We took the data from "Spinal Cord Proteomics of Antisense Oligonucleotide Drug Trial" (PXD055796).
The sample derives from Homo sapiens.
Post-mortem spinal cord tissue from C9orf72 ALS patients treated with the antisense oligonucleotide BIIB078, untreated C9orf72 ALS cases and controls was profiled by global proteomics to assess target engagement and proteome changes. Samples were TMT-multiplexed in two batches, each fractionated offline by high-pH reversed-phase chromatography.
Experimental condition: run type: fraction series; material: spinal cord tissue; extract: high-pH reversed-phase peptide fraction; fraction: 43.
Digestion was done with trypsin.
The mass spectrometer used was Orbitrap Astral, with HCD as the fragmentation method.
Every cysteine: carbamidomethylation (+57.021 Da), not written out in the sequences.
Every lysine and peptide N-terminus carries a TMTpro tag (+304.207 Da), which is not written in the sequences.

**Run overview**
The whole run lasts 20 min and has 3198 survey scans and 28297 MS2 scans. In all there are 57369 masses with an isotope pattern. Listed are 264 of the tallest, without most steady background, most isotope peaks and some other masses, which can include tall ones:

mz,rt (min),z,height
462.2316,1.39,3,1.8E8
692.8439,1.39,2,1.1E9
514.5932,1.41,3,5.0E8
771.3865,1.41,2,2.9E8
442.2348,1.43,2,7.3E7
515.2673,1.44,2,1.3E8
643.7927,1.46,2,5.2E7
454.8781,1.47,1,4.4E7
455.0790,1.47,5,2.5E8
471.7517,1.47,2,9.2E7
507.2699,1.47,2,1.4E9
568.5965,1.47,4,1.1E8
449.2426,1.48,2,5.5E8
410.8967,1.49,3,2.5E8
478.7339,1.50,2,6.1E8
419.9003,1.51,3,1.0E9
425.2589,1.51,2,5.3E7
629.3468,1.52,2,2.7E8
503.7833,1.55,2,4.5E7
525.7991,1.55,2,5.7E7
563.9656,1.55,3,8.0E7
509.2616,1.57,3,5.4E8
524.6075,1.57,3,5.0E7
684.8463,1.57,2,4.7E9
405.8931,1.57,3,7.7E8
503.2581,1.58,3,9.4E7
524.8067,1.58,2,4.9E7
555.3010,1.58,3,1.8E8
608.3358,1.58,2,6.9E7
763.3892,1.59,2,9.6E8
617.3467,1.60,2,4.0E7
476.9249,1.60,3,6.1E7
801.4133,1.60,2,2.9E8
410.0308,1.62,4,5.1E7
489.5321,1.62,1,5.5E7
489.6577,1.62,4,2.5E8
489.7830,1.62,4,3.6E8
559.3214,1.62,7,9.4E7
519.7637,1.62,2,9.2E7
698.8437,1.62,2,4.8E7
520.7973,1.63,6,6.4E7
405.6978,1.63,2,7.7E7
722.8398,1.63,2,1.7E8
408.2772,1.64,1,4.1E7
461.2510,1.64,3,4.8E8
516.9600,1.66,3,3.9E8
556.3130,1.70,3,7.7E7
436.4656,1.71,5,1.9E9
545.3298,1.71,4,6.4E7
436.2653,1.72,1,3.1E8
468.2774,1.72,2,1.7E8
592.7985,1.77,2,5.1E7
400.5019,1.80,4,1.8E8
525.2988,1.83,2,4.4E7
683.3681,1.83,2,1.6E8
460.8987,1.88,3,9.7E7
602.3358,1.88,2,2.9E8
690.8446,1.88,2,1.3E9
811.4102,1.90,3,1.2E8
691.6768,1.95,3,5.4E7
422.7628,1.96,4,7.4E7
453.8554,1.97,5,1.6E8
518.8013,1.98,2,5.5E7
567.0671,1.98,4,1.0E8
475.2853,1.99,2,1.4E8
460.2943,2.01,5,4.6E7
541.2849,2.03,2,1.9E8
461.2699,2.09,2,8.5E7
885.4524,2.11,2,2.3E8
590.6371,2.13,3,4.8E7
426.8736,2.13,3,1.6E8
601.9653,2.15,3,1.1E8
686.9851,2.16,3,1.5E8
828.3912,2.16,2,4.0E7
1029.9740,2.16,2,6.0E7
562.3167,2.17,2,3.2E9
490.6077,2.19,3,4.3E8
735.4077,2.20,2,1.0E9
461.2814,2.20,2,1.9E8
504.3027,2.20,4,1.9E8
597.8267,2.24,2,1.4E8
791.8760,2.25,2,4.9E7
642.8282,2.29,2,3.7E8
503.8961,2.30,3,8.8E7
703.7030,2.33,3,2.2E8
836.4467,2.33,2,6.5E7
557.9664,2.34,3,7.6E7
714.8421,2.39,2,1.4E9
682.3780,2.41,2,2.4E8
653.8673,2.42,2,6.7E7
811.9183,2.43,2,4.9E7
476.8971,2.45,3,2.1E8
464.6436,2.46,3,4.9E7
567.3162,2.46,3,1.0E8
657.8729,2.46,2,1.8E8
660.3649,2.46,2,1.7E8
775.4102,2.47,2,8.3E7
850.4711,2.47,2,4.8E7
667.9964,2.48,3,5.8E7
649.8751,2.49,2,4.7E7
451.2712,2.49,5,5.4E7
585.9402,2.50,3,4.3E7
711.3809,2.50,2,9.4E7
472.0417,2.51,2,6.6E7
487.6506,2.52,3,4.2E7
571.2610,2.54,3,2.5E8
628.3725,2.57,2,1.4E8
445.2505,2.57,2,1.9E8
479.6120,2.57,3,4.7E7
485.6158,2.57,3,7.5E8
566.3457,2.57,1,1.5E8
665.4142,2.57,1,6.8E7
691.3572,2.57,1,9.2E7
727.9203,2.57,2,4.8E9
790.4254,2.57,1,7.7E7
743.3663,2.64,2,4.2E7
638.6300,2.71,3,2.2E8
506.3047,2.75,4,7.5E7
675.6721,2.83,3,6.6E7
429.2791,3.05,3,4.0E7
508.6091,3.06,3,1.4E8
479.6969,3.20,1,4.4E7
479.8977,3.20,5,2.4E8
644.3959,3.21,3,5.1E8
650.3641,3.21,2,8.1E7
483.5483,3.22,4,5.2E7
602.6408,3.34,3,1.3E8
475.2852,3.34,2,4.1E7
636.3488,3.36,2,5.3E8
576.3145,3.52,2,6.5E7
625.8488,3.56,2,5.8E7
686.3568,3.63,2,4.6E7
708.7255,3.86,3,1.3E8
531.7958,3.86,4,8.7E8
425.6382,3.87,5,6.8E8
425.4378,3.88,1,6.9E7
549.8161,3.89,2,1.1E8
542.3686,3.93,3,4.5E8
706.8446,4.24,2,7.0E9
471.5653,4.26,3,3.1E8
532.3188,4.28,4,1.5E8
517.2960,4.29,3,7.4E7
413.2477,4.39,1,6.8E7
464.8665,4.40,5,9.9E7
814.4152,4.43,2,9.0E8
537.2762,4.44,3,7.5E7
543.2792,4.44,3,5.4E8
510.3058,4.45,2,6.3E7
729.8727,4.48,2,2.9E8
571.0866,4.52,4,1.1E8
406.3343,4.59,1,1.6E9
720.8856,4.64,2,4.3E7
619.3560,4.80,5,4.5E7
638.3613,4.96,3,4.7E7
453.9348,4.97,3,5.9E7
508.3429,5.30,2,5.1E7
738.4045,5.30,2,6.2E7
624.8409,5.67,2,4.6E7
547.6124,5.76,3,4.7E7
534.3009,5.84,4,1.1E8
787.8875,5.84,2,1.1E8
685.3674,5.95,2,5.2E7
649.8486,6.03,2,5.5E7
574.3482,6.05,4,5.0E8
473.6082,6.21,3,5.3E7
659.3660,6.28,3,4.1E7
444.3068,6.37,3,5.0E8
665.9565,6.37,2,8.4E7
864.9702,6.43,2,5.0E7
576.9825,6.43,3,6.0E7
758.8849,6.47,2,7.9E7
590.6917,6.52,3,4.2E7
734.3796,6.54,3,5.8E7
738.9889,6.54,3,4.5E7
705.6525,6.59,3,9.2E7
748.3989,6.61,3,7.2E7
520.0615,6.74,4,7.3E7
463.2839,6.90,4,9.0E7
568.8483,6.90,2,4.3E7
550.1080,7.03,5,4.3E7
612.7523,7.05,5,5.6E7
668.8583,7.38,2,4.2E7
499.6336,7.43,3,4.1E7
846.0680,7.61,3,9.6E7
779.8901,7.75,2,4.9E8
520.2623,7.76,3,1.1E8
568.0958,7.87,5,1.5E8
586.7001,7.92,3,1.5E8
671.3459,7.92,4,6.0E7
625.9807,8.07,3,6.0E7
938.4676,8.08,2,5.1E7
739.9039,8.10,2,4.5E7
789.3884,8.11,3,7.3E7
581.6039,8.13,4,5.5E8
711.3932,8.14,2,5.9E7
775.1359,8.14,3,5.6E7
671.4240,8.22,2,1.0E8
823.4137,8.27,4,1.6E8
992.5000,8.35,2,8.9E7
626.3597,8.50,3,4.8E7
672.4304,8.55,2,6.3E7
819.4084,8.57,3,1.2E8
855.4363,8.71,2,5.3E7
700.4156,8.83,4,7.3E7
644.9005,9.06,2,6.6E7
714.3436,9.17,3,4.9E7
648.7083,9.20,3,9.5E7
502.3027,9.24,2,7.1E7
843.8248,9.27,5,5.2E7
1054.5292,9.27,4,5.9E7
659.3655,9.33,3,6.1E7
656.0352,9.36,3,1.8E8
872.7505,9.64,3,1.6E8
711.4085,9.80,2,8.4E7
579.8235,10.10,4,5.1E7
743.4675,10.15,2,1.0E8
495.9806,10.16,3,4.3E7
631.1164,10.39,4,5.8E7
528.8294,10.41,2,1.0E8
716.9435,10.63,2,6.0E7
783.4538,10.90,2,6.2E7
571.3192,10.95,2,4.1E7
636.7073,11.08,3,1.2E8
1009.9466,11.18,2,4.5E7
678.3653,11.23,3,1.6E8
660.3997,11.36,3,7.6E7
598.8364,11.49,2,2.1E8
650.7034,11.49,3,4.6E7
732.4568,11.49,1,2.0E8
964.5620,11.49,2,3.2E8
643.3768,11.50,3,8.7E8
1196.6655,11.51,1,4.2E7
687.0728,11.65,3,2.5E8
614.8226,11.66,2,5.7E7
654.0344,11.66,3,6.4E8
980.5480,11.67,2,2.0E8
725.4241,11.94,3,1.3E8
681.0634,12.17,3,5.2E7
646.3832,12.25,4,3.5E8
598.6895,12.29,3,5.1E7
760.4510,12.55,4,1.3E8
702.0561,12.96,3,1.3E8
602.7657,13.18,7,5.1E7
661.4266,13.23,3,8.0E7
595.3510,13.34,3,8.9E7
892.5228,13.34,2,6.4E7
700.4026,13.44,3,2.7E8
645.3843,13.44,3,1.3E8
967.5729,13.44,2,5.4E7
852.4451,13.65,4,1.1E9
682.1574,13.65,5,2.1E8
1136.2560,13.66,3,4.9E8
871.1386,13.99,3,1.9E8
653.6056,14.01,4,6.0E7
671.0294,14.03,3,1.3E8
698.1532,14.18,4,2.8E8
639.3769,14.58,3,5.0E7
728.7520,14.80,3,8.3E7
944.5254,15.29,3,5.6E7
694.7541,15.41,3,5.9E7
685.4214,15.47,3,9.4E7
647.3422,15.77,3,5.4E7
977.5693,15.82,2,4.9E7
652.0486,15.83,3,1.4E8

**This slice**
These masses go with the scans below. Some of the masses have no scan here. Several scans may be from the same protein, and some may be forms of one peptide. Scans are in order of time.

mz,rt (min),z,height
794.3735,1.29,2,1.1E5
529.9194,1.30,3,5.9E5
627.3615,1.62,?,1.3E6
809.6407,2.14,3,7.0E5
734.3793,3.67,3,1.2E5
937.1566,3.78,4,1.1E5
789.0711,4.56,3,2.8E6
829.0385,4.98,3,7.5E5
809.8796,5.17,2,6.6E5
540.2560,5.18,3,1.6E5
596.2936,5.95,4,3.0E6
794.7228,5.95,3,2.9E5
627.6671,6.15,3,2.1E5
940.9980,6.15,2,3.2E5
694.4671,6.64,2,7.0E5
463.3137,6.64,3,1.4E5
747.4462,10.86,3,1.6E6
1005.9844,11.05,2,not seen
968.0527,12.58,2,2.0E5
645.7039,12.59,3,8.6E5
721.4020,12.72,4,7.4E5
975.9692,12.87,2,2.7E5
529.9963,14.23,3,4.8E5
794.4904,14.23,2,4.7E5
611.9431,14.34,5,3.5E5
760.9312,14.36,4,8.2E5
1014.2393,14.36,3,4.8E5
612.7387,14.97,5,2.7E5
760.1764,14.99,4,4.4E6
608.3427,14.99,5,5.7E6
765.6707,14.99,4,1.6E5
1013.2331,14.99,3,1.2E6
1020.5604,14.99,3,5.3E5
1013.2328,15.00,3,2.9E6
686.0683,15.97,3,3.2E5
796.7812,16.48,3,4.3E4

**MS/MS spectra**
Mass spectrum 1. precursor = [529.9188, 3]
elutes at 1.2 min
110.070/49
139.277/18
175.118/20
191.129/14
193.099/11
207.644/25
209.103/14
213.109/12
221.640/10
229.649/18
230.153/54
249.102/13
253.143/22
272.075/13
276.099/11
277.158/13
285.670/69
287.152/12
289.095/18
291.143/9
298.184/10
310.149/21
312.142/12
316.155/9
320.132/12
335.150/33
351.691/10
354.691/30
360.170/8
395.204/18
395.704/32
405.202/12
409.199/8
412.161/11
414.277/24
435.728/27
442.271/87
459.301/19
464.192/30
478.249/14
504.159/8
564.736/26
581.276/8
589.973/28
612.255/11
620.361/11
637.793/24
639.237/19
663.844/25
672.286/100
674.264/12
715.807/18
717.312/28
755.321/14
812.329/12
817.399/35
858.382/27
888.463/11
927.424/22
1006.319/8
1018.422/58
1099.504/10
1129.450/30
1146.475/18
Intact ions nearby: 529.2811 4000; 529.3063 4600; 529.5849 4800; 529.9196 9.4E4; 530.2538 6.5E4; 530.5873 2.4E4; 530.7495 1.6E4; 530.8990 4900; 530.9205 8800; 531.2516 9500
Matched peaks: imm(H) at 110.070; y1 at 175.118; internal-HA at 209.103; b1++ at 221.640; b2-NH3++ at 277.158; b2++ at 285.670; internal-QC at 289.095; y2 at 335.150; internal-SVHA at 395.204; b4++ at 409.199; a1 at 414.277; b1 at 442.271; y3 at 464.192; y9-H2O++ at 564.736; y5 at 672.286; b4 at 817.399; y7 at 858.382; y8 at 1018.422; y9-NH3 at 1129.450; y9 at 1146.475
Best hit: HQCSVHAECR
ID confidence: 99%
Other candidates: -
Source protein: Nidogen-1 (NID1, P14543)

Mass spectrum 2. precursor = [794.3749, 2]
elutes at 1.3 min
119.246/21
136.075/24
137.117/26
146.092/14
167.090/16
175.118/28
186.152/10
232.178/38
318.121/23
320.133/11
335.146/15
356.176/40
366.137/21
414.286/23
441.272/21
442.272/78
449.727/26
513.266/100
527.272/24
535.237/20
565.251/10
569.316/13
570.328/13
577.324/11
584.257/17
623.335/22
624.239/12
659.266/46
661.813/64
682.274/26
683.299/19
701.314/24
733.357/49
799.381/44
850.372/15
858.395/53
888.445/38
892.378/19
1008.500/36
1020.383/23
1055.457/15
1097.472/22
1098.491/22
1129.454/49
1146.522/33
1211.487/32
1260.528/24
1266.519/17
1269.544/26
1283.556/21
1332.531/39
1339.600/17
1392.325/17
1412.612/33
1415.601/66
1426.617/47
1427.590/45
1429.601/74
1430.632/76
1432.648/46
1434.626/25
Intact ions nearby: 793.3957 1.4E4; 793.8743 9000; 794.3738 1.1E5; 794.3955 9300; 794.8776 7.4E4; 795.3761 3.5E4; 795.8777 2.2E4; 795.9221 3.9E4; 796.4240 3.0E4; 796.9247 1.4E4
The same neutral mass as scan 1, at another charge and at about the same time. Shared peaks include scan 1's b1, y1, y2 and y7.
Matched peaks: y1 at 175.118; y2-NH3 at 318.121; y2 at 335.146; a1 at 414.286; b1 at 442.272; b5-H2O++ at 449.727; b6++ at 527.272; y4 at 535.237; b2 at 570.328; b4-H2O at 799.381; y7 at 858.395; y9-NH3 at 1129.454
Best hit: HQCSVHAECR
ID confidence: 98%
Other candidates: -
Source protein: Nidogen-1 (NID1, P14543)

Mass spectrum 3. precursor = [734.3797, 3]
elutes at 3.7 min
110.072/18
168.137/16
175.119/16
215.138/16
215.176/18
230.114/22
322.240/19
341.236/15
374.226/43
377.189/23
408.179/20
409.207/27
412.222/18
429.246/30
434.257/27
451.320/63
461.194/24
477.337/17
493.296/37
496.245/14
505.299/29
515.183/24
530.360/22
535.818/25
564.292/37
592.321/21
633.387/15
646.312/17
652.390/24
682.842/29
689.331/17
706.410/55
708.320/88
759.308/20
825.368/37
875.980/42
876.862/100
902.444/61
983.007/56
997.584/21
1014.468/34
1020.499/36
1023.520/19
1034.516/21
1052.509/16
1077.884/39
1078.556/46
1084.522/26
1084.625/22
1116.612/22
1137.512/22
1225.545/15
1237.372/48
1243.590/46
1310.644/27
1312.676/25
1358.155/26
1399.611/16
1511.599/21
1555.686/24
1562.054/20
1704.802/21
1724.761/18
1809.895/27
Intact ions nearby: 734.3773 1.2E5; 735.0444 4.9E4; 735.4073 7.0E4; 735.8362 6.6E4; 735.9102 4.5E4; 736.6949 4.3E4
Matched peaks: -
Best hit: unidentified

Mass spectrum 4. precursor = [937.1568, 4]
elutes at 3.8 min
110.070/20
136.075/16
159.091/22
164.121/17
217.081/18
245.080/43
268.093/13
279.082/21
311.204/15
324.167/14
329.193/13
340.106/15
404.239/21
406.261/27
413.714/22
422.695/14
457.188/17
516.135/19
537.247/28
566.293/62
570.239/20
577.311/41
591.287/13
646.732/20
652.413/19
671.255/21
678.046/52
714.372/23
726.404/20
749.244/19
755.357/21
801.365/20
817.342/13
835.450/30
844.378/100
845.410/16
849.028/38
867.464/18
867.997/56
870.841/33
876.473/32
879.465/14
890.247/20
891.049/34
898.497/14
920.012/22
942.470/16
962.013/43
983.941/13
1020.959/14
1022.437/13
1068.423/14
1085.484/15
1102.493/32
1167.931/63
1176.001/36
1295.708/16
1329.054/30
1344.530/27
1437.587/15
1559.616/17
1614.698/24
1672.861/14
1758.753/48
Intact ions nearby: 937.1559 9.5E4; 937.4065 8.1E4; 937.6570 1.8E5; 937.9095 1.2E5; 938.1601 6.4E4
Matched peaks: imm(H) at 110.070; imm(Y) at 136.075; b1 at 406.261; b2 at 566.293; y5 at 577.311; y6 at 714.372; b4 at 844.378; y22+++ at 849.028; y8 at 942.470; y18++ at 1020.959; y9 at 1102.493; y23-NH3++ at 1329.054; b10-H2O at 1559.616
Best hit: TCYDIDECSEQPSVCGSHTICNNHPGTFR
ID confidence: 90%
Other candidates: -
Source protein: Nidogen-1 (NID1, P14543)

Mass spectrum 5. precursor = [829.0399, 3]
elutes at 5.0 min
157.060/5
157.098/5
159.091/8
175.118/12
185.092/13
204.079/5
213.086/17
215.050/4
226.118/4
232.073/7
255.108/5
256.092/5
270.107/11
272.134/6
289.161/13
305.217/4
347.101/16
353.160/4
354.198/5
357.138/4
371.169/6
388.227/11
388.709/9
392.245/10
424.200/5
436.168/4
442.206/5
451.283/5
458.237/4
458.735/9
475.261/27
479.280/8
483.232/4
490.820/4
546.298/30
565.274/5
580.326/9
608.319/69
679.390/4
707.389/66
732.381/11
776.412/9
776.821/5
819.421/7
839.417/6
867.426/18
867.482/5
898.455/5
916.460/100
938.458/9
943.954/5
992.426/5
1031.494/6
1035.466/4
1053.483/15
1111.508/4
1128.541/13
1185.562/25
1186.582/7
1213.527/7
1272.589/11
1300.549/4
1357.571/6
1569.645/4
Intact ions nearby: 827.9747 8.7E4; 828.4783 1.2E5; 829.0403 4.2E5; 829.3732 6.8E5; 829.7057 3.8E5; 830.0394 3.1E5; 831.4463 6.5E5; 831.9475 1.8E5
Matched peaks: internal-PS-CO at 157.098; imm(W) at 159.091; y1 at 175.118; internal-PS at 185.092; internal-CA-CO at 204.079; internal-PD at 213.086; internal-CA at 232.073; internal-GPD at 270.107; y2-NH3 at 272.134; y2 at 289.161; intact tag at 305.217; internal-CAD at 347.101; internal-PSW-H2O at 353.160; internal-SGPD at 357.138; internal-PSW at 371.169; y3 at 388.227; b1 at 392.245; internal-PSWA at 442.206; a2 at 451.283; y4-NH3 at 458.237; y8++ at 458.735; y4 at 475.261; b2 at 479.280; y5 at 546.298; a3 at 580.326; b3 at 608.319; a4 at 679.390; b4 at 707.389; y6 at 732.381; y7 at 819.421; b5 at 867.426; y8-H2O at 898.455; y8 at 916.460; b6 at 938.458; y9 at 1031.494; b7-H2O at 1035.466; b7 at 1053.483; y10-NH3 at 1111.508; y10 at 1128.541; y11 at 1185.562; b8 at 1213.527; y12 at 1272.589; b9 at 1300.549; b10 at 1357.571; b12 at 1569.645
Best hit: SSEVCADCSGPDPSWASVNR
ID confidence: 99%
Other candidates: -
Source protein: ARF GTPase-activating protein GIT2 (GIT2, Q14161)

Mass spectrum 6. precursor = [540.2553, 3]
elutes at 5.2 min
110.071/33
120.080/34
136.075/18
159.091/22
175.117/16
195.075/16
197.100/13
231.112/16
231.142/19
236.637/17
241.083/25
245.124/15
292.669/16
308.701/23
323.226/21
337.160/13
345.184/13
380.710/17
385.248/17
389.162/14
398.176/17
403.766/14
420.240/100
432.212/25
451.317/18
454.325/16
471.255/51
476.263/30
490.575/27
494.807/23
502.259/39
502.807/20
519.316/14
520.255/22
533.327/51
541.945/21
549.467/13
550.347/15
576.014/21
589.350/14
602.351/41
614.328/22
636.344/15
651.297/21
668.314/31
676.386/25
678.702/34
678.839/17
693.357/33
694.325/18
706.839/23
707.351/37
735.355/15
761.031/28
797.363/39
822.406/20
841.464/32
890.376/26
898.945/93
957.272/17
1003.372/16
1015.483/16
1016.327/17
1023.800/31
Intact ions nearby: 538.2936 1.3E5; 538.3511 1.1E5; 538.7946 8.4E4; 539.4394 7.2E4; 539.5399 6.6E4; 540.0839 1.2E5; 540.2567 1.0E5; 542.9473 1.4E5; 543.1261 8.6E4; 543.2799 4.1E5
Matched peaks: imm(F) at 120.080; y1 at 175.117; y3++ at 197.100; y2-NH3 at 245.124; b1 at 420.240; b2 at 533.327; y5-NH3 at 651.297; y5 at 668.314; b3 at 693.357; y6 at 797.363; b4 at 822.406
Best hit: DLCEEQFMSR
ID confidence: 99%
Other candidates: -
Source protein: Four and a half LIM domains protein 5 (FHL5, Q5TD97)

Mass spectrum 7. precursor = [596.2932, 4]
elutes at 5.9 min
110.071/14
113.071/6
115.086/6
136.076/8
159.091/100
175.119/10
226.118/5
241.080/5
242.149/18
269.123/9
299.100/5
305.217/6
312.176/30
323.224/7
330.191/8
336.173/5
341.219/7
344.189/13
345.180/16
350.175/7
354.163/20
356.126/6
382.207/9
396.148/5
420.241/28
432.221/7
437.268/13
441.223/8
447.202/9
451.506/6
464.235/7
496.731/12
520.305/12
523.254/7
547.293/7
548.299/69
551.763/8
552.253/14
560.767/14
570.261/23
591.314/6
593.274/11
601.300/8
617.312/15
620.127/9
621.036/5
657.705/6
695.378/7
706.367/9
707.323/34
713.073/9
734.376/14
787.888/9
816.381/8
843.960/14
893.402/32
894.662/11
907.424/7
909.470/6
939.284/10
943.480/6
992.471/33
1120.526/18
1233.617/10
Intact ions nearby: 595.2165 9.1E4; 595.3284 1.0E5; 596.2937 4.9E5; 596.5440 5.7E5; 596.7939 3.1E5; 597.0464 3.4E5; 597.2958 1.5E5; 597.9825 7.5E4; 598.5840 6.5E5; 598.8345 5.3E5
Matched peaks: imm(H) at 110.071; imm(W) at 159.091; y1 at 175.119; internal-IQ at 242.149; y2 at 312.176; internal-IQV at 341.219; y5++ at 354.163; internal-HEE at 396.148; b1 at 420.241; y3 at 441.223; y6++ at 447.202; y7++ at 496.731; a2 at 520.305; b2 at 548.299; y8-H2O++ at 551.763; y4-H2O at 552.253; y8++ at 560.767; y4 at 570.261; y9++ at 617.312; y5 at 707.323; b3 at 734.376; y6 at 893.402; b5 at 992.471; y8 at 1120.526; y9 at 1233.617
Best hit: DQWEERIQVWHEEHR at M+1
ID confidence: 65%
Other candidates: DQWEERIQ[Deamidated]VWHEEHR [20%]; DQ[Deamidated]WEERIQVWHEEHR [5%]
Deamidation and a 13C precursor both add about 1 Da.
Source protein: Moesin (MSN, P26038)

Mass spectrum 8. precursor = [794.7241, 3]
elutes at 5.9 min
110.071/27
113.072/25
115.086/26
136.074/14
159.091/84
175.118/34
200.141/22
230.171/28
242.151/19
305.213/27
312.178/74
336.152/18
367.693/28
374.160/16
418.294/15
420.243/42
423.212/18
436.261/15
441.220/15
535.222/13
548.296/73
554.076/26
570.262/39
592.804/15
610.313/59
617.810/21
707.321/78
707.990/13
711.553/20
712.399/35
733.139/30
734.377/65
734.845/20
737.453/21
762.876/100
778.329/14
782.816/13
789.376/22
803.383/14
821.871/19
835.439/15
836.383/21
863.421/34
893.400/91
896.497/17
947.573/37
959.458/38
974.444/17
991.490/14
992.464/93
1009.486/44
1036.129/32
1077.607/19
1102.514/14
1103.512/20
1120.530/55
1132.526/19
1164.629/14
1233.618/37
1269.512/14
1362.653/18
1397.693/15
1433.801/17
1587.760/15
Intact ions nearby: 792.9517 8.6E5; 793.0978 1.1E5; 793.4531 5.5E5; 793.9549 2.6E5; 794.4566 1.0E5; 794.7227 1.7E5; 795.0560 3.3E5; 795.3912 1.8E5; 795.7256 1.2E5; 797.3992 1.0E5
Matched peaks: imm(H) at 110.071; imm(W) at 159.091; y1 at 175.118; internal-IQ at 242.151; intact tag at 305.213; y2 at 312.178; b1 at 420.243; y3-H2O at 423.212; y3 at 441.220; b2 at 548.296; y4 at 570.262; y5 at 707.321; b3 at 734.377; b4 at 863.421; y6 at 893.400; b5-H2O at 974.444; b5 at 992.464; y8-H2O at 1102.514; y8-H2O 13C at 1103.512; y8 at 1120.530; y9 at 1233.618
Best hit: DQWEERIQVWHEEHR at M+1
ID confidence: 80%
Other candidates: DQWEERIQ[Deamidated]VWHEEHR [5%]
Deamidation and a 13C precursor both add about 1 Da.
Source protein: Moesin (MSN, P26038)

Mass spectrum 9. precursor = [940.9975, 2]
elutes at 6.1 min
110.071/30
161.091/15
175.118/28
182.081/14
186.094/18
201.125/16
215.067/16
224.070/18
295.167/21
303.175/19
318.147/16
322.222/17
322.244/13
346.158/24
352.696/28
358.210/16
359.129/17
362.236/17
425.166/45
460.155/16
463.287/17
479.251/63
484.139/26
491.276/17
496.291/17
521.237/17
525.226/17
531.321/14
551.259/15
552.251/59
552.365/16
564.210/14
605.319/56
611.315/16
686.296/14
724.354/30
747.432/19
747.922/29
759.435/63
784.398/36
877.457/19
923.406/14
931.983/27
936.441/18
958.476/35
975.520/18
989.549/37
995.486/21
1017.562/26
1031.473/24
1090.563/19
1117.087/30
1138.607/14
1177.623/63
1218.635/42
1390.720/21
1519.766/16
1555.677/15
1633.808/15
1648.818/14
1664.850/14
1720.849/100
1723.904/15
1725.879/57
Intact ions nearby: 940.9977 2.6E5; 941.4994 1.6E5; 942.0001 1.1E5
Matched peaks: y1 at 175.118; y3-NH3 at 358.210; b1 at 362.236; a2 at 463.287; b2 at 491.276; y5 at 531.321; b3 at 605.319; y7 at 759.435; precursor-H2O++ at 931.983; b7-H2O at 975.520; y10 at 1090.563; y11 at 1177.623; y13 at 1390.720; y14 at 1519.766
Best hit: GENVSTTEVEGVLSR
ID confidence: 99%
Other candidates: -
Source protein: Long-chain fatty acid transport protein 1 (SLC27A1, Q6PCB7)

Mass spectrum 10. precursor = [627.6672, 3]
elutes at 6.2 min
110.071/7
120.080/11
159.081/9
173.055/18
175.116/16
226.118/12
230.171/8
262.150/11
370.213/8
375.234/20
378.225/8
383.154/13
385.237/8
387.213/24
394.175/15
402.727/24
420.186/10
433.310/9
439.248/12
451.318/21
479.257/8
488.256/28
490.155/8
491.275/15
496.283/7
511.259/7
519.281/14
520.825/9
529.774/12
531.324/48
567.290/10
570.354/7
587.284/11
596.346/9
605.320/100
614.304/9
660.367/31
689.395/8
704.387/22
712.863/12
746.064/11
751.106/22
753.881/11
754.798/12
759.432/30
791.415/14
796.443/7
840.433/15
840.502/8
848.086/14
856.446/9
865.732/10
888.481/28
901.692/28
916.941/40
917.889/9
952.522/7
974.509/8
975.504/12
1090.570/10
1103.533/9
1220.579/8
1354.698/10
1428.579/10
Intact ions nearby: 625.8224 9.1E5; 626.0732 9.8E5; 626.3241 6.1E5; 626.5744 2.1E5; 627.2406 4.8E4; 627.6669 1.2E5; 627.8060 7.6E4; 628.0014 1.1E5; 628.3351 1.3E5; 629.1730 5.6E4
Same neutral mass as scan 9, at another charge and at about the same time. The peaks in common include scan 9's b2, b3, y1, y5, y7 and y10.
Matched peaks: y1 at 175.116; y2 at 262.150; y3 at 375.234; b2 at 491.275; y5 at 531.324; b3 at 605.320; y6 at 660.367; b4 at 704.387; y7 at 759.432; b5 at 791.415; y8 at 888.481; b7-H2O at 975.504; y10 at 1090.570
Best hit: GENVSTTEVEGVLSR
ID confidence: 99%
Other candidates: -
Source protein: Long-chain fatty acid transport protein 1 (SLC27A1, Q6PCB7)

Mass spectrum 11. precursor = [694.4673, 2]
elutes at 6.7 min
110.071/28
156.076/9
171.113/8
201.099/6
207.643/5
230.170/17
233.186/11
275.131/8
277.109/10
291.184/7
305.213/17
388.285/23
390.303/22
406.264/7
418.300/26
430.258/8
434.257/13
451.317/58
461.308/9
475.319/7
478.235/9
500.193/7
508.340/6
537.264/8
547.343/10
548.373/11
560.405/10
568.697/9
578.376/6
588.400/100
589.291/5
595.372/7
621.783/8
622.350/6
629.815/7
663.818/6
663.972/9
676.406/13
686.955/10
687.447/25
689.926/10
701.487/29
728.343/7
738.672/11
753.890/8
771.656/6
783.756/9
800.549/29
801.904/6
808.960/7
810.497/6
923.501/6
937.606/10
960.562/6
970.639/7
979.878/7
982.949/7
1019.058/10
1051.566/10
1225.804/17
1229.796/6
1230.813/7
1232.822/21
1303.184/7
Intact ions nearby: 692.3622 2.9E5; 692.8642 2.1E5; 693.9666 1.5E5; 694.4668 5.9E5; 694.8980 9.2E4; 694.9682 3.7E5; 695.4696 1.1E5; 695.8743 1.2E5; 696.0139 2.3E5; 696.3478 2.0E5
Matched peaks: imm(H) at 110.071; internal-GL at 171.113; intact tag at 305.213; a1 at 390.303; b1 at 418.300; y1 at 451.317; b2 at 475.319; a3 at 560.405; b3 at 588.400; y3 at 687.447; b4 at 701.487; b5 at 800.549; b6 at 937.606; y6 at 970.639
Best hit: IGLIVHK
ID confidence: 90%
Other candidates: -
Source protein: 4-hydroxy-2-oxoglutarate aldolase, mitochondrial (HOGA1, Q86XE5)

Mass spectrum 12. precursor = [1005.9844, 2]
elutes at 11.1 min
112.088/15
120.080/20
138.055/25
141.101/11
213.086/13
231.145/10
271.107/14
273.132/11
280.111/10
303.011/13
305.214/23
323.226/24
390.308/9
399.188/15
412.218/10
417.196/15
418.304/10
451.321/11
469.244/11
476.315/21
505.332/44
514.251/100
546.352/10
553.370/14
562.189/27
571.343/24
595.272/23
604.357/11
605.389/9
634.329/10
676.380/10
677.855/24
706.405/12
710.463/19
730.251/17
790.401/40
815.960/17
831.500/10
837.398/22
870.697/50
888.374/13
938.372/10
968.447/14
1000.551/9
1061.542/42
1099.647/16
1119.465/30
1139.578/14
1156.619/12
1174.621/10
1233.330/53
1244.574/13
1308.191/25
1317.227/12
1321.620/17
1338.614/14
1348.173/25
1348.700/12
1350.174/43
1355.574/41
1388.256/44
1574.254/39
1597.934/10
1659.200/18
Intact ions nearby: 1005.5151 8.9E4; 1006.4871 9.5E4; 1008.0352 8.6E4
Matched peaks: intact tag at 305.214; y4-H2O at 399.188; y4 at 417.196; y5 at 514.251; b3 at 604.357; b5 at 831.500; b7 at 1061.542; b8-H2O at 1156.619; b8 at 1174.621
Best hit: EGILNDDIYCPPETA
ID confidence: 70%
Other candidates: -
Source protein: Moesin (MSN, P26038), if the peptide is right

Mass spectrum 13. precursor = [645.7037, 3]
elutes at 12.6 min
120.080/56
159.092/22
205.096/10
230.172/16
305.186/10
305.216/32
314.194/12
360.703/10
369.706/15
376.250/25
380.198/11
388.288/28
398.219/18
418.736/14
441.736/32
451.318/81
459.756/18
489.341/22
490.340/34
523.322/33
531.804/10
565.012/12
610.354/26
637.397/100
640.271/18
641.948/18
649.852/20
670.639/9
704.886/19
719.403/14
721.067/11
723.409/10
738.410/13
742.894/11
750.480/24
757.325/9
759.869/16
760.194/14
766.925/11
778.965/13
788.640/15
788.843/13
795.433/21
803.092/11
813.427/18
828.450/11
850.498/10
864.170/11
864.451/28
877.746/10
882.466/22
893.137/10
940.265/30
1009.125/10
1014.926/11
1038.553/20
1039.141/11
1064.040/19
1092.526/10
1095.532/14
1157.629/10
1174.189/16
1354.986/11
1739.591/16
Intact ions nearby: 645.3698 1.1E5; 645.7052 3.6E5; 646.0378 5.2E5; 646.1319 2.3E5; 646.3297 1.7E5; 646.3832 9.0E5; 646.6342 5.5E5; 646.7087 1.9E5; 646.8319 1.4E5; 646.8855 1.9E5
Matched peaks: imm(F) at 120.080; imm(W) at 159.092; intact tag at 305.216; b1 at 376.250; y1 at 451.318; b2 at 523.322; b3 at 610.354; y2 at 637.397; b4 at 738.410; y3 at 750.480; b5 at 795.433; b6-H2O at 864.451; b6 at 882.466; b8 at 1038.553
Best hit: AFSQGSVGFLWK
ID confidence: 99%
Other candidates: -
Source protein: Nidogen-1 (NID1, P14543)

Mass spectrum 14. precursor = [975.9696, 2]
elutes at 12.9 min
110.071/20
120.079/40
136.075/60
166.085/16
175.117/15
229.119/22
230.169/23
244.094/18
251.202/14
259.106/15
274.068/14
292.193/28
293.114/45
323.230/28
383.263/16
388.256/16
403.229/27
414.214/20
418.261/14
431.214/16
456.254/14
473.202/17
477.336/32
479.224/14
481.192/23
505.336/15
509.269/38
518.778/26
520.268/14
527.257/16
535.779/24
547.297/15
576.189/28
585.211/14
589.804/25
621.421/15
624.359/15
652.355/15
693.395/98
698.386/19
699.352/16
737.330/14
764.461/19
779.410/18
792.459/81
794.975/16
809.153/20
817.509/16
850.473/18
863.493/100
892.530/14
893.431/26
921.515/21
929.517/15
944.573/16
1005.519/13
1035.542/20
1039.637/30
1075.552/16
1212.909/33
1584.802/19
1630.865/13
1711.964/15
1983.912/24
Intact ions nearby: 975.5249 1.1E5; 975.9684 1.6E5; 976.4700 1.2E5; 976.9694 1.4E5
Matched peaks: imm(F) at 120.079; imm(Y) at 136.075; y1 at 166.085; internal-AGD at 244.094; a2 at 477.336; b4 at 693.395; a5 at 764.461; b5 at 792.459; b6 at 863.493; b8 at 1035.542
Best hit: TVGMVAGDEETYEVF
ID confidence: 80%
Other candidates: -
Source protein: Creatine kinase U-type, mitochondrial (CKMT1A, P12532), if the peptide is right

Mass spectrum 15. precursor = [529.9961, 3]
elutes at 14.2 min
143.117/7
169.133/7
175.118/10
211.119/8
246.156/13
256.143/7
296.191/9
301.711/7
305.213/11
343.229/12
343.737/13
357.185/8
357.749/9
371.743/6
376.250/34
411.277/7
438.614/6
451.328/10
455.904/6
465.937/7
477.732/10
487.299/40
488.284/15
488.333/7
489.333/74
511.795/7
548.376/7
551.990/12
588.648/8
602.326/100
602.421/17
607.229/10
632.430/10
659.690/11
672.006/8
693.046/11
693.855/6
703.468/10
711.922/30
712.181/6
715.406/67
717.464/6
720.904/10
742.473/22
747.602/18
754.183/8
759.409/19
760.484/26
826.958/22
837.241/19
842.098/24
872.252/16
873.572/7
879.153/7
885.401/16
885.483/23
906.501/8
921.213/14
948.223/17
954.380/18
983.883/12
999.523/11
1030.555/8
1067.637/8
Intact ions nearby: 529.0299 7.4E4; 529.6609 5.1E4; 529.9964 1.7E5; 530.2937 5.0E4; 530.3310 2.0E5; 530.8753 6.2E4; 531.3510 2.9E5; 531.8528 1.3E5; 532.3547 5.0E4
Matched peaks: y1 at 175.118; y2 at 246.156; intact tag at 305.213; y3-NH3 at 357.185; b1 at 376.250; y4 at 487.299; b2 at 489.333; y5 at 602.326; b3 at 602.421; b4 at 703.468; y6 at 715.406; b5-H2O at 742.473; b5 at 760.484; b6 at 873.572
Best hit: ALLTGLLDLQAR
ID confidence: 99%
Other candidates: -
Source protein: 4-aminobutyrate aminotransferase, mitochondrial (ABAT, P80404)

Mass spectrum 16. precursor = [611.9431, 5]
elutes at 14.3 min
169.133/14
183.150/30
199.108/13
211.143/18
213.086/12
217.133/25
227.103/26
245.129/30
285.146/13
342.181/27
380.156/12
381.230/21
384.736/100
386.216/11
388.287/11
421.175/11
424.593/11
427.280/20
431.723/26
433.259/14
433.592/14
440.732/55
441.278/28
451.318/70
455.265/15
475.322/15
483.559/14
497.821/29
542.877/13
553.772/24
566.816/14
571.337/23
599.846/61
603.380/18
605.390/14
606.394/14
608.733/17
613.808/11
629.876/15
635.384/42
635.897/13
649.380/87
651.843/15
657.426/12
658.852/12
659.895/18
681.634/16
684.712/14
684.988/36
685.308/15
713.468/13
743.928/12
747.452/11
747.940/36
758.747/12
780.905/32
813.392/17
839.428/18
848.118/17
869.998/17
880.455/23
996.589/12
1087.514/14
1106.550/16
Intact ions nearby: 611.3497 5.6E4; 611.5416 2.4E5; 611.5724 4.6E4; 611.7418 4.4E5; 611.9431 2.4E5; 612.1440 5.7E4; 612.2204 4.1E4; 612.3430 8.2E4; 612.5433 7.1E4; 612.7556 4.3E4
Matched peaks: internal-PI-CO at 183.150; internal-PE-CO at 199.108; internal-PI at 211.143; internal-PD at 213.086; internal-PF-CO at 217.133; internal-PE at 227.103; internal-PF at 245.129; internal-PFP at 342.181; b5++ at 384.736; y5-H2O++ at 431.723; y5++ at 440.732; b6++ at 441.278; y1 at 451.318; internal-PFPI at 455.265; b2 at 475.322; b7++ at 497.821; y7++ at 553.772; b8++ at 571.337; b9++ at 599.846; b10++ at 649.380; y9++ at 658.852; b12++ at 747.452; y11++ at 780.905; y5 at 880.455; y7 at 1106.550
Best hit: AVVHGILM[Oxidation]GVPVPFPIPEPDGCK at M+2
ID confidence: 99%
Other candidates: -
Source protein: NPC intracellular cholesterol transporter 2 (NPC2, P61916)

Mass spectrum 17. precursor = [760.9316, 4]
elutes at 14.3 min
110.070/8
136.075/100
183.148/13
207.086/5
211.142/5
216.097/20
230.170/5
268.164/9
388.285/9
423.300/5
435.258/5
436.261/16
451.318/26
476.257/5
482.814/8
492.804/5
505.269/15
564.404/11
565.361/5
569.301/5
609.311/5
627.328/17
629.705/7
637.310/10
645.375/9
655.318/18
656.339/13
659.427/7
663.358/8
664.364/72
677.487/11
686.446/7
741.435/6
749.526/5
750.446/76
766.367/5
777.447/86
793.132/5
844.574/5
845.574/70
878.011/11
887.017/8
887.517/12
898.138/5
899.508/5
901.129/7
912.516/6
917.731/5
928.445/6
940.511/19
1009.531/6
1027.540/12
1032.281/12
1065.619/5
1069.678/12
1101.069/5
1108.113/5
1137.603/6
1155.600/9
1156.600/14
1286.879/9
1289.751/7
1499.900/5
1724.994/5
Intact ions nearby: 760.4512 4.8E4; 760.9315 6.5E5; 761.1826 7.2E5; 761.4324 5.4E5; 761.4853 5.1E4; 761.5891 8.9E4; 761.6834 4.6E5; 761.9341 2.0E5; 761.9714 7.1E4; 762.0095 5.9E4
Matched peaks: imm(H) at 110.070; imm(Y) at 136.075; internal-PI-CO at 183.148; internal-PI at 211.142; internal-SQ at 216.097; internal-PIG at 268.164; b1 at 436.261; y1 at 451.318; y2 at 564.404; y9++ at 645.375; internal-PIGYSH at 655.318; b3 at 664.364; y3 at 677.487; y11-H2O++ at 741.435; y11++ at 750.446; b4 at 777.447; y5 at 845.574; y14-H2O++ at 878.011; y14++ at 887.017; y14++ 13C at 887.517; a5 at 912.516; b5 at 940.511; b6-H2O at 1009.531; b6 at 1027.540; y7 at 1069.678; b7-H2O at 1137.603; b7 at 1155.600; y9 at 1289.751; y11 at 1499.900
Best hit: MLDLYSQISSVPIGYSHPALLK
ID confidence: 99%
Other candidates: -
Source protein: 4-aminobutyrate aminotransferase, mitochondrial (ABAT, P80404)

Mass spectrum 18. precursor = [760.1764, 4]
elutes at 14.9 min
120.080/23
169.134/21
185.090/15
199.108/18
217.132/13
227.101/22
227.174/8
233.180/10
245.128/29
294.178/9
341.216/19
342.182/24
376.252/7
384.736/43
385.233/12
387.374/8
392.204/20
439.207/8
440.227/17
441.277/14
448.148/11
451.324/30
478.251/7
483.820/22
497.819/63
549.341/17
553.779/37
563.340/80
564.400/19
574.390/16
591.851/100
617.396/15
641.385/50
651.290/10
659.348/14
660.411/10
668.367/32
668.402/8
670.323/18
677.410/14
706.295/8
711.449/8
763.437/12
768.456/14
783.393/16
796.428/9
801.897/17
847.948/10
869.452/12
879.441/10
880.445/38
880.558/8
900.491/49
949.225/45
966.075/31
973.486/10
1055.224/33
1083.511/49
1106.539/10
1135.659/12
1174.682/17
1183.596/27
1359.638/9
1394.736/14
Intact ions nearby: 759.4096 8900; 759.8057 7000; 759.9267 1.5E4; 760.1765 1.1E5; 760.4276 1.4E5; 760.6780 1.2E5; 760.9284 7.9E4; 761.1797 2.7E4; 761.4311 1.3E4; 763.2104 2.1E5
Matched peaks: imm(F) at 120.080; internal-PE-CO at 199.108; internal-PF-CO at 217.132; internal-PE at 227.101; internal-IL at 227.174; internal-PF at 245.128; internal-PVP at 294.178; internal-PFP at 342.182; b1 at 376.252; b5++ at 384.736; y4++ at 392.204; b6++ at 441.277; y1 at 451.324; b7++ at 497.819; y7++ at 553.779; b8++ at 563.340; b3 at 574.390; b9++ at 591.851; b10++ at 641.385; y3 at 668.367; b4 at 711.449; b5 at 768.456; y4 at 783.393; y5 at 880.445; y7 at 1106.539
Best hit: AVVHGILMGVPVPFPIPEPDGCK
ID confidence: 99%
Other candidates: -
Source protein: NPC intracellular cholesterol transporter 2 (NPC2, P61916)

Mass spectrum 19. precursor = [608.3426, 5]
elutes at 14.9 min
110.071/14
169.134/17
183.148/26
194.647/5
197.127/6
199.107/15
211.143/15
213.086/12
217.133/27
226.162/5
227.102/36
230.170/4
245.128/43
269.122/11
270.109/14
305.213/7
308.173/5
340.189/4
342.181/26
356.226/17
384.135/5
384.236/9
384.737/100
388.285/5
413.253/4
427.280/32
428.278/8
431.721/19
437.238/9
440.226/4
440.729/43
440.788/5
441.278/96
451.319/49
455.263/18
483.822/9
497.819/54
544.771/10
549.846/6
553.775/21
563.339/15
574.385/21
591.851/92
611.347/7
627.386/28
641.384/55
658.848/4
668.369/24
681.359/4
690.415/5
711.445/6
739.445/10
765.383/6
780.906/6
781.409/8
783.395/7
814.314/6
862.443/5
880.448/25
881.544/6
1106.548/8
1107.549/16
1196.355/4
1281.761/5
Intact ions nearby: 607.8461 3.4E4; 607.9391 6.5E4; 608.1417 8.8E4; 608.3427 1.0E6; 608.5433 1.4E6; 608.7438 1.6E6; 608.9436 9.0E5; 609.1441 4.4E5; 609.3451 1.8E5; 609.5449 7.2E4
Same neutral mass as scan 18, at another charge and at about the same time. Recurring here: that scan's b9++, b10++, y1, y3, y4, y5, y7 and y7++.
Matched peaks: imm(H) at 110.071; internal-VP-CO at 169.134; internal-PI-CO at 183.148; internal-VP at 197.127; internal-PE-CO at 199.107; internal-PI at 211.143; internal-PD at 213.086; internal-PF-CO at 217.133; y1++ at 226.162; internal-PE at 227.102; internal-PF at 245.128; internal-PDG at 270.109; intact tag at 305.213; internal-HGI at 308.173; internal-PFP at 342.181; b4++ at 356.226; b5++ at 384.737; y5-H2O++ at 431.721; internal-PIPE at 437.238; y5++ at 440.729; b6++ at 441.278; y1 at 451.319; internal-PFPI at 455.263; b7++ at 497.819; y7-H2O++ at 544.771; y7++ at 553.775; b8++ at 563.339; b3 at 574.385; b9++ at 591.851; y2 at 611.347; b10++ at 641.384; y9++ at 658.848; y3 at 668.369; internal-PFPIPE at 681.359; b4 at 711.445; b12++ at 739.445; y4-H2O at 765.383; y11++ at 780.906; y11++ 13C at 781.409; y4 at 783.395; y5-H2O at 862.443; y5 at 880.448; b6 at 881.544; y7 at 1106.548; b10 at 1281.761
Best hit: AVVHGILMGVPVPFPIPEPDGCK
ID confidence: 99%
Other candidates: -
Source protein: NPC intracellular cholesterol transporter 2 (NPC2, P61916)

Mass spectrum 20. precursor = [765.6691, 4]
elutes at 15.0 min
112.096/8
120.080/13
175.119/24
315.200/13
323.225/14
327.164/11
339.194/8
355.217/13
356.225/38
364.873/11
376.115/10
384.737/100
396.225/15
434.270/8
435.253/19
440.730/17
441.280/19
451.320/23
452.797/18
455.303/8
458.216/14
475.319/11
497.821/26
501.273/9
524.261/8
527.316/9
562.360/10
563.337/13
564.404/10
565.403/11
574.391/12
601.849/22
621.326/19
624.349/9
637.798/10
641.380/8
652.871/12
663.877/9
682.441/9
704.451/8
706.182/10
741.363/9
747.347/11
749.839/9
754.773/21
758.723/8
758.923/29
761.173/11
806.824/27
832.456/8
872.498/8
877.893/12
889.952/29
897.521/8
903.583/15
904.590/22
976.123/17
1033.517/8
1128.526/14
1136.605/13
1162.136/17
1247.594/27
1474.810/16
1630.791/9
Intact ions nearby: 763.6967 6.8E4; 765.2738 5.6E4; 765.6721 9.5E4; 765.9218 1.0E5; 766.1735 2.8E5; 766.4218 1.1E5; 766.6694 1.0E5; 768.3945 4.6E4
Compared with scan 19, the neutral mass is about 21.97 Da heavier. Recurring here: scan 19's b4++, b5++, b6++, b7++, b8++, b10++, y1 and y5++. Moved by the same mass: that scan's y7 to 1128.526.
Matched peaks: imm(F) at 120.080; b4++ at 356.225; b5++ at 384.737; y5++ at 440.730; b6++ at 441.280; y1 at 451.320; b2 at 475.319; b7++ at 497.821; b8++ at 563.337; b3 at 574.391; b10++ at 641.380; precursor-H2O++++ at 761.173; y13++ at 889.952; y16++ at 1033.517; y7 at 1128.526
Best hit: AVVHGILMGVPVPFPIPEPDGCK plus a sodium ion in place of a proton (+21.982 Da), site not determined
ID confidence: 90%
Other candidates: -
Source protein: NPC intracellular cholesterol transporter 2 (NPC2, P61916)

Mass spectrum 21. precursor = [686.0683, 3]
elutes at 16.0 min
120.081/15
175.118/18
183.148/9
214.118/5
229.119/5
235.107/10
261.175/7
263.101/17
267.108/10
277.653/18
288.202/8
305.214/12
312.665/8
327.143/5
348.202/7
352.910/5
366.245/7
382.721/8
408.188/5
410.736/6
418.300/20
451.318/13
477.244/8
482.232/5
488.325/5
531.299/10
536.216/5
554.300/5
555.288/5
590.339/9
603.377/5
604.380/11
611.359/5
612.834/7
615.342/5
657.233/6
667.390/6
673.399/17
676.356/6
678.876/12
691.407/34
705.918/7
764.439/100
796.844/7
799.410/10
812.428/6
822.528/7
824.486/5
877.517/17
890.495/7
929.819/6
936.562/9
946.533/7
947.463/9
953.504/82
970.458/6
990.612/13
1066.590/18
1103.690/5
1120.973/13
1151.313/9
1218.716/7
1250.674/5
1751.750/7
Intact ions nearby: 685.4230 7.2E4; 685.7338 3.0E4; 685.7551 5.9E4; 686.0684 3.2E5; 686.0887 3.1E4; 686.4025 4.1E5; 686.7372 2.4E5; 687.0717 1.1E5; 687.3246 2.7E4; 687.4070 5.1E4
Matched peaks: imm(F) at 120.081; y1 at 175.118; internal-DL at 229.119; internal-SF at 235.107; internal-FD at 263.101; internal-HE at 267.108; y4++ at 277.653; y2 at 288.202; intact tag at 305.214; internal-PLH at 348.202; y6++ at 382.721; b1 at 418.300; internal-PLHE at 477.244; y4 at 554.300; b2 at 604.380; y5 at 667.390; b3-H2O at 673.399; b3 at 691.407; y6 at 764.439; y7 at 877.517; b5 at 953.504; y8 at 990.612; b6 at 1066.590; y9 at 1103.690; y10 at 1218.716
Best hit: IWSFDLLLPLHELR
ID confidence: 99%
Other candidates: -
Source protein: Apoptotic protease-activating factor 1 (APAF1, O14727)

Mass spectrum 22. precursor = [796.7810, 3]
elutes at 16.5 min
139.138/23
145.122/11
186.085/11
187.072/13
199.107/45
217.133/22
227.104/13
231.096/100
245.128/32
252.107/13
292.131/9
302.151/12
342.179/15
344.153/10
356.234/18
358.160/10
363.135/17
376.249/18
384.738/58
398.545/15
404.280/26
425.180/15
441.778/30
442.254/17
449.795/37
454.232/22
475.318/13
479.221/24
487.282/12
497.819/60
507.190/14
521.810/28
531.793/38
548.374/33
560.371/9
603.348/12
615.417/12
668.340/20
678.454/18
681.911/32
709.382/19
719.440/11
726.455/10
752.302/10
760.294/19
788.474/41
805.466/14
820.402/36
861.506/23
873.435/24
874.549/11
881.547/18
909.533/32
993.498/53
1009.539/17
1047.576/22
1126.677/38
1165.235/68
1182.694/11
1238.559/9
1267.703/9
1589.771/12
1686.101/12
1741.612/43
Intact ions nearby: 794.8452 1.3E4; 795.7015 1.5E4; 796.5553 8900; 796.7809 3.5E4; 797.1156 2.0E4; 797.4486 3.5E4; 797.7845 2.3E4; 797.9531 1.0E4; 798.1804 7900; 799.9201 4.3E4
Relative to scan 18, this peptide measures about 649.36 Da lighter. The peaks in common include that scan's b1, b5++ and b7++. Moved by the same mass: that scan's y5 to 231.096 (y2 here).
Matched peaks: y2 at 231.096; internal-LMG at 302.151; internal-PFP at 342.179; b1 at 376.249; b5++ at 384.738; b2 at 475.318; b7++ at 497.819; b14++ at 861.506; b6 at 881.547; b9 at 1182.694
Best hit: AVVHGILMGVPVPFPIPEPD
ID confidence: 80%
Other candidates: -
Source protein: NPC intracellular cholesterol transporter 2 (NPC2, P61916), if the peptide is right

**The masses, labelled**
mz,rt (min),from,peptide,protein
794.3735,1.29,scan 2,HQCSVHAECR,NID1
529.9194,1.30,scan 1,HQCSVHAECR,NID1
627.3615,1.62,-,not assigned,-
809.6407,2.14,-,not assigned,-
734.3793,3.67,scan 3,not assigned,-
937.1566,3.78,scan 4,TCYDIDECSEQPSVCGSHTICNNHPGTFR,NID1
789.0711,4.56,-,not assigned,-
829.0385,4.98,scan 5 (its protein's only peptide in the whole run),SSEVCADCSGPDPSWASVNR,GIT2 (rests on one peptide)
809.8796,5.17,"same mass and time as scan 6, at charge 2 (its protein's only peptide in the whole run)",DLCEEQFMSR,FHL5 (rests on one peptide)
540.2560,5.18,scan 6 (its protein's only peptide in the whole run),DLCEEQFMSR,FHL5 (rests on one peptide)
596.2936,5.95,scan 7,DQWEERIQVWHEEHR at M+1 (uncertain),MSN
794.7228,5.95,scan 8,DQWEERIQVWHEEHR at M+1 (uncertain),MSN
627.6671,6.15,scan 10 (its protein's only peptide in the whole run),GENVSTTEVEGVLSR,SLC27A1 (rests on one peptide)
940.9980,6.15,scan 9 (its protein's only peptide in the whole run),GENVSTTEVEGVLSR,SLC27A1 (rests on one peptide)
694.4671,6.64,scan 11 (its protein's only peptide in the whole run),IGLIVHK,HOGA1 (rests on one peptide)
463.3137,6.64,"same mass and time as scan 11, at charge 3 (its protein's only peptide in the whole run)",IGLIVHK,HOGA1 (rests on one peptide)
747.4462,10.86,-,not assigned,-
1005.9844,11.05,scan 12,EGILNDDIYCPPETA (uncertain),"MSN, if the peptide is right"
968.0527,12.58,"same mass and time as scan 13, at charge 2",AFSQGSVGFLWK,NID1
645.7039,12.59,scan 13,AFSQGSVGFLWK,NID1
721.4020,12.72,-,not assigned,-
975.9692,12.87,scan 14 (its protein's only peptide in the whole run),TVGMVAGDEETYEVF (uncertain),"CKMT1A, if the peptide is right (rests on one peptide)"
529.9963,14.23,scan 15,ALLTGLLDLQAR,ABAT
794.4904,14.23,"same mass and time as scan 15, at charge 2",ALLTGLLDLQAR,ABAT
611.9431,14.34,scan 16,AVVHGILM[Oxidation]GVPVPFPIPEPDGCK at M+2,NPC2
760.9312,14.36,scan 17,MLDLYSQISSVPIGYSHPALLK,ABAT
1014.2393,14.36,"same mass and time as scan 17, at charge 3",MLDLYSQISSVPIGYSHPALLK,ABAT
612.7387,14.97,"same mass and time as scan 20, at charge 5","AVVHGILMGVPVPFPIPEPDGCK, carrying a sodium ion in place of a proton (+21.982 Da) at an undetermined site",NPC2
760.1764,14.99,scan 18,AVVHGILMGVPVPFPIPEPDGCK,NPC2
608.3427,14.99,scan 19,AVVHGILMGVPVPFPIPEPDGCK,NPC2
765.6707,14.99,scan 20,AVVHGILMGVPVPFPIPEPDGCK with a sodium ion in place of a proton (+21.982 Da) (unlocalised),NPC2
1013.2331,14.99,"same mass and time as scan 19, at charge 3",AVVHGILMGVPVPFPIPEPDGCK,NPC2
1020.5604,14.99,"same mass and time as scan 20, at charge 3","AVVHGILMGVPVPFPIPEPDGCK and a sodium ion in place of a proton (+21.982 Da), position not fixed by the fragments",NPC2
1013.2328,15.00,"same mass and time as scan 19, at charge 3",AVVHGILMGVPVPFPIPEPDGCK,NPC2
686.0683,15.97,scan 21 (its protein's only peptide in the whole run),IWSFDLLLPLHELR,APAF1 (rests on one peptide)
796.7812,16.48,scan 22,AVVHGILMGVPVPFPIPEPD (uncertain),"NPC2, if the peptide is right"

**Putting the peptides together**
- Scans 1, 2, 4 and 13: 3 peptides of Nidogen-1 (NID1, P14543). These scans cover residues 220-231, 395-404 and 707-735 of its 1247 residues.
- Scans 15 and 17: 2 peptides of 4-aminobutyrate aminotransferase, mitochondrial (ABAT, P80404). These scans cover residues 93-114 and 414-425 of its 500 residues.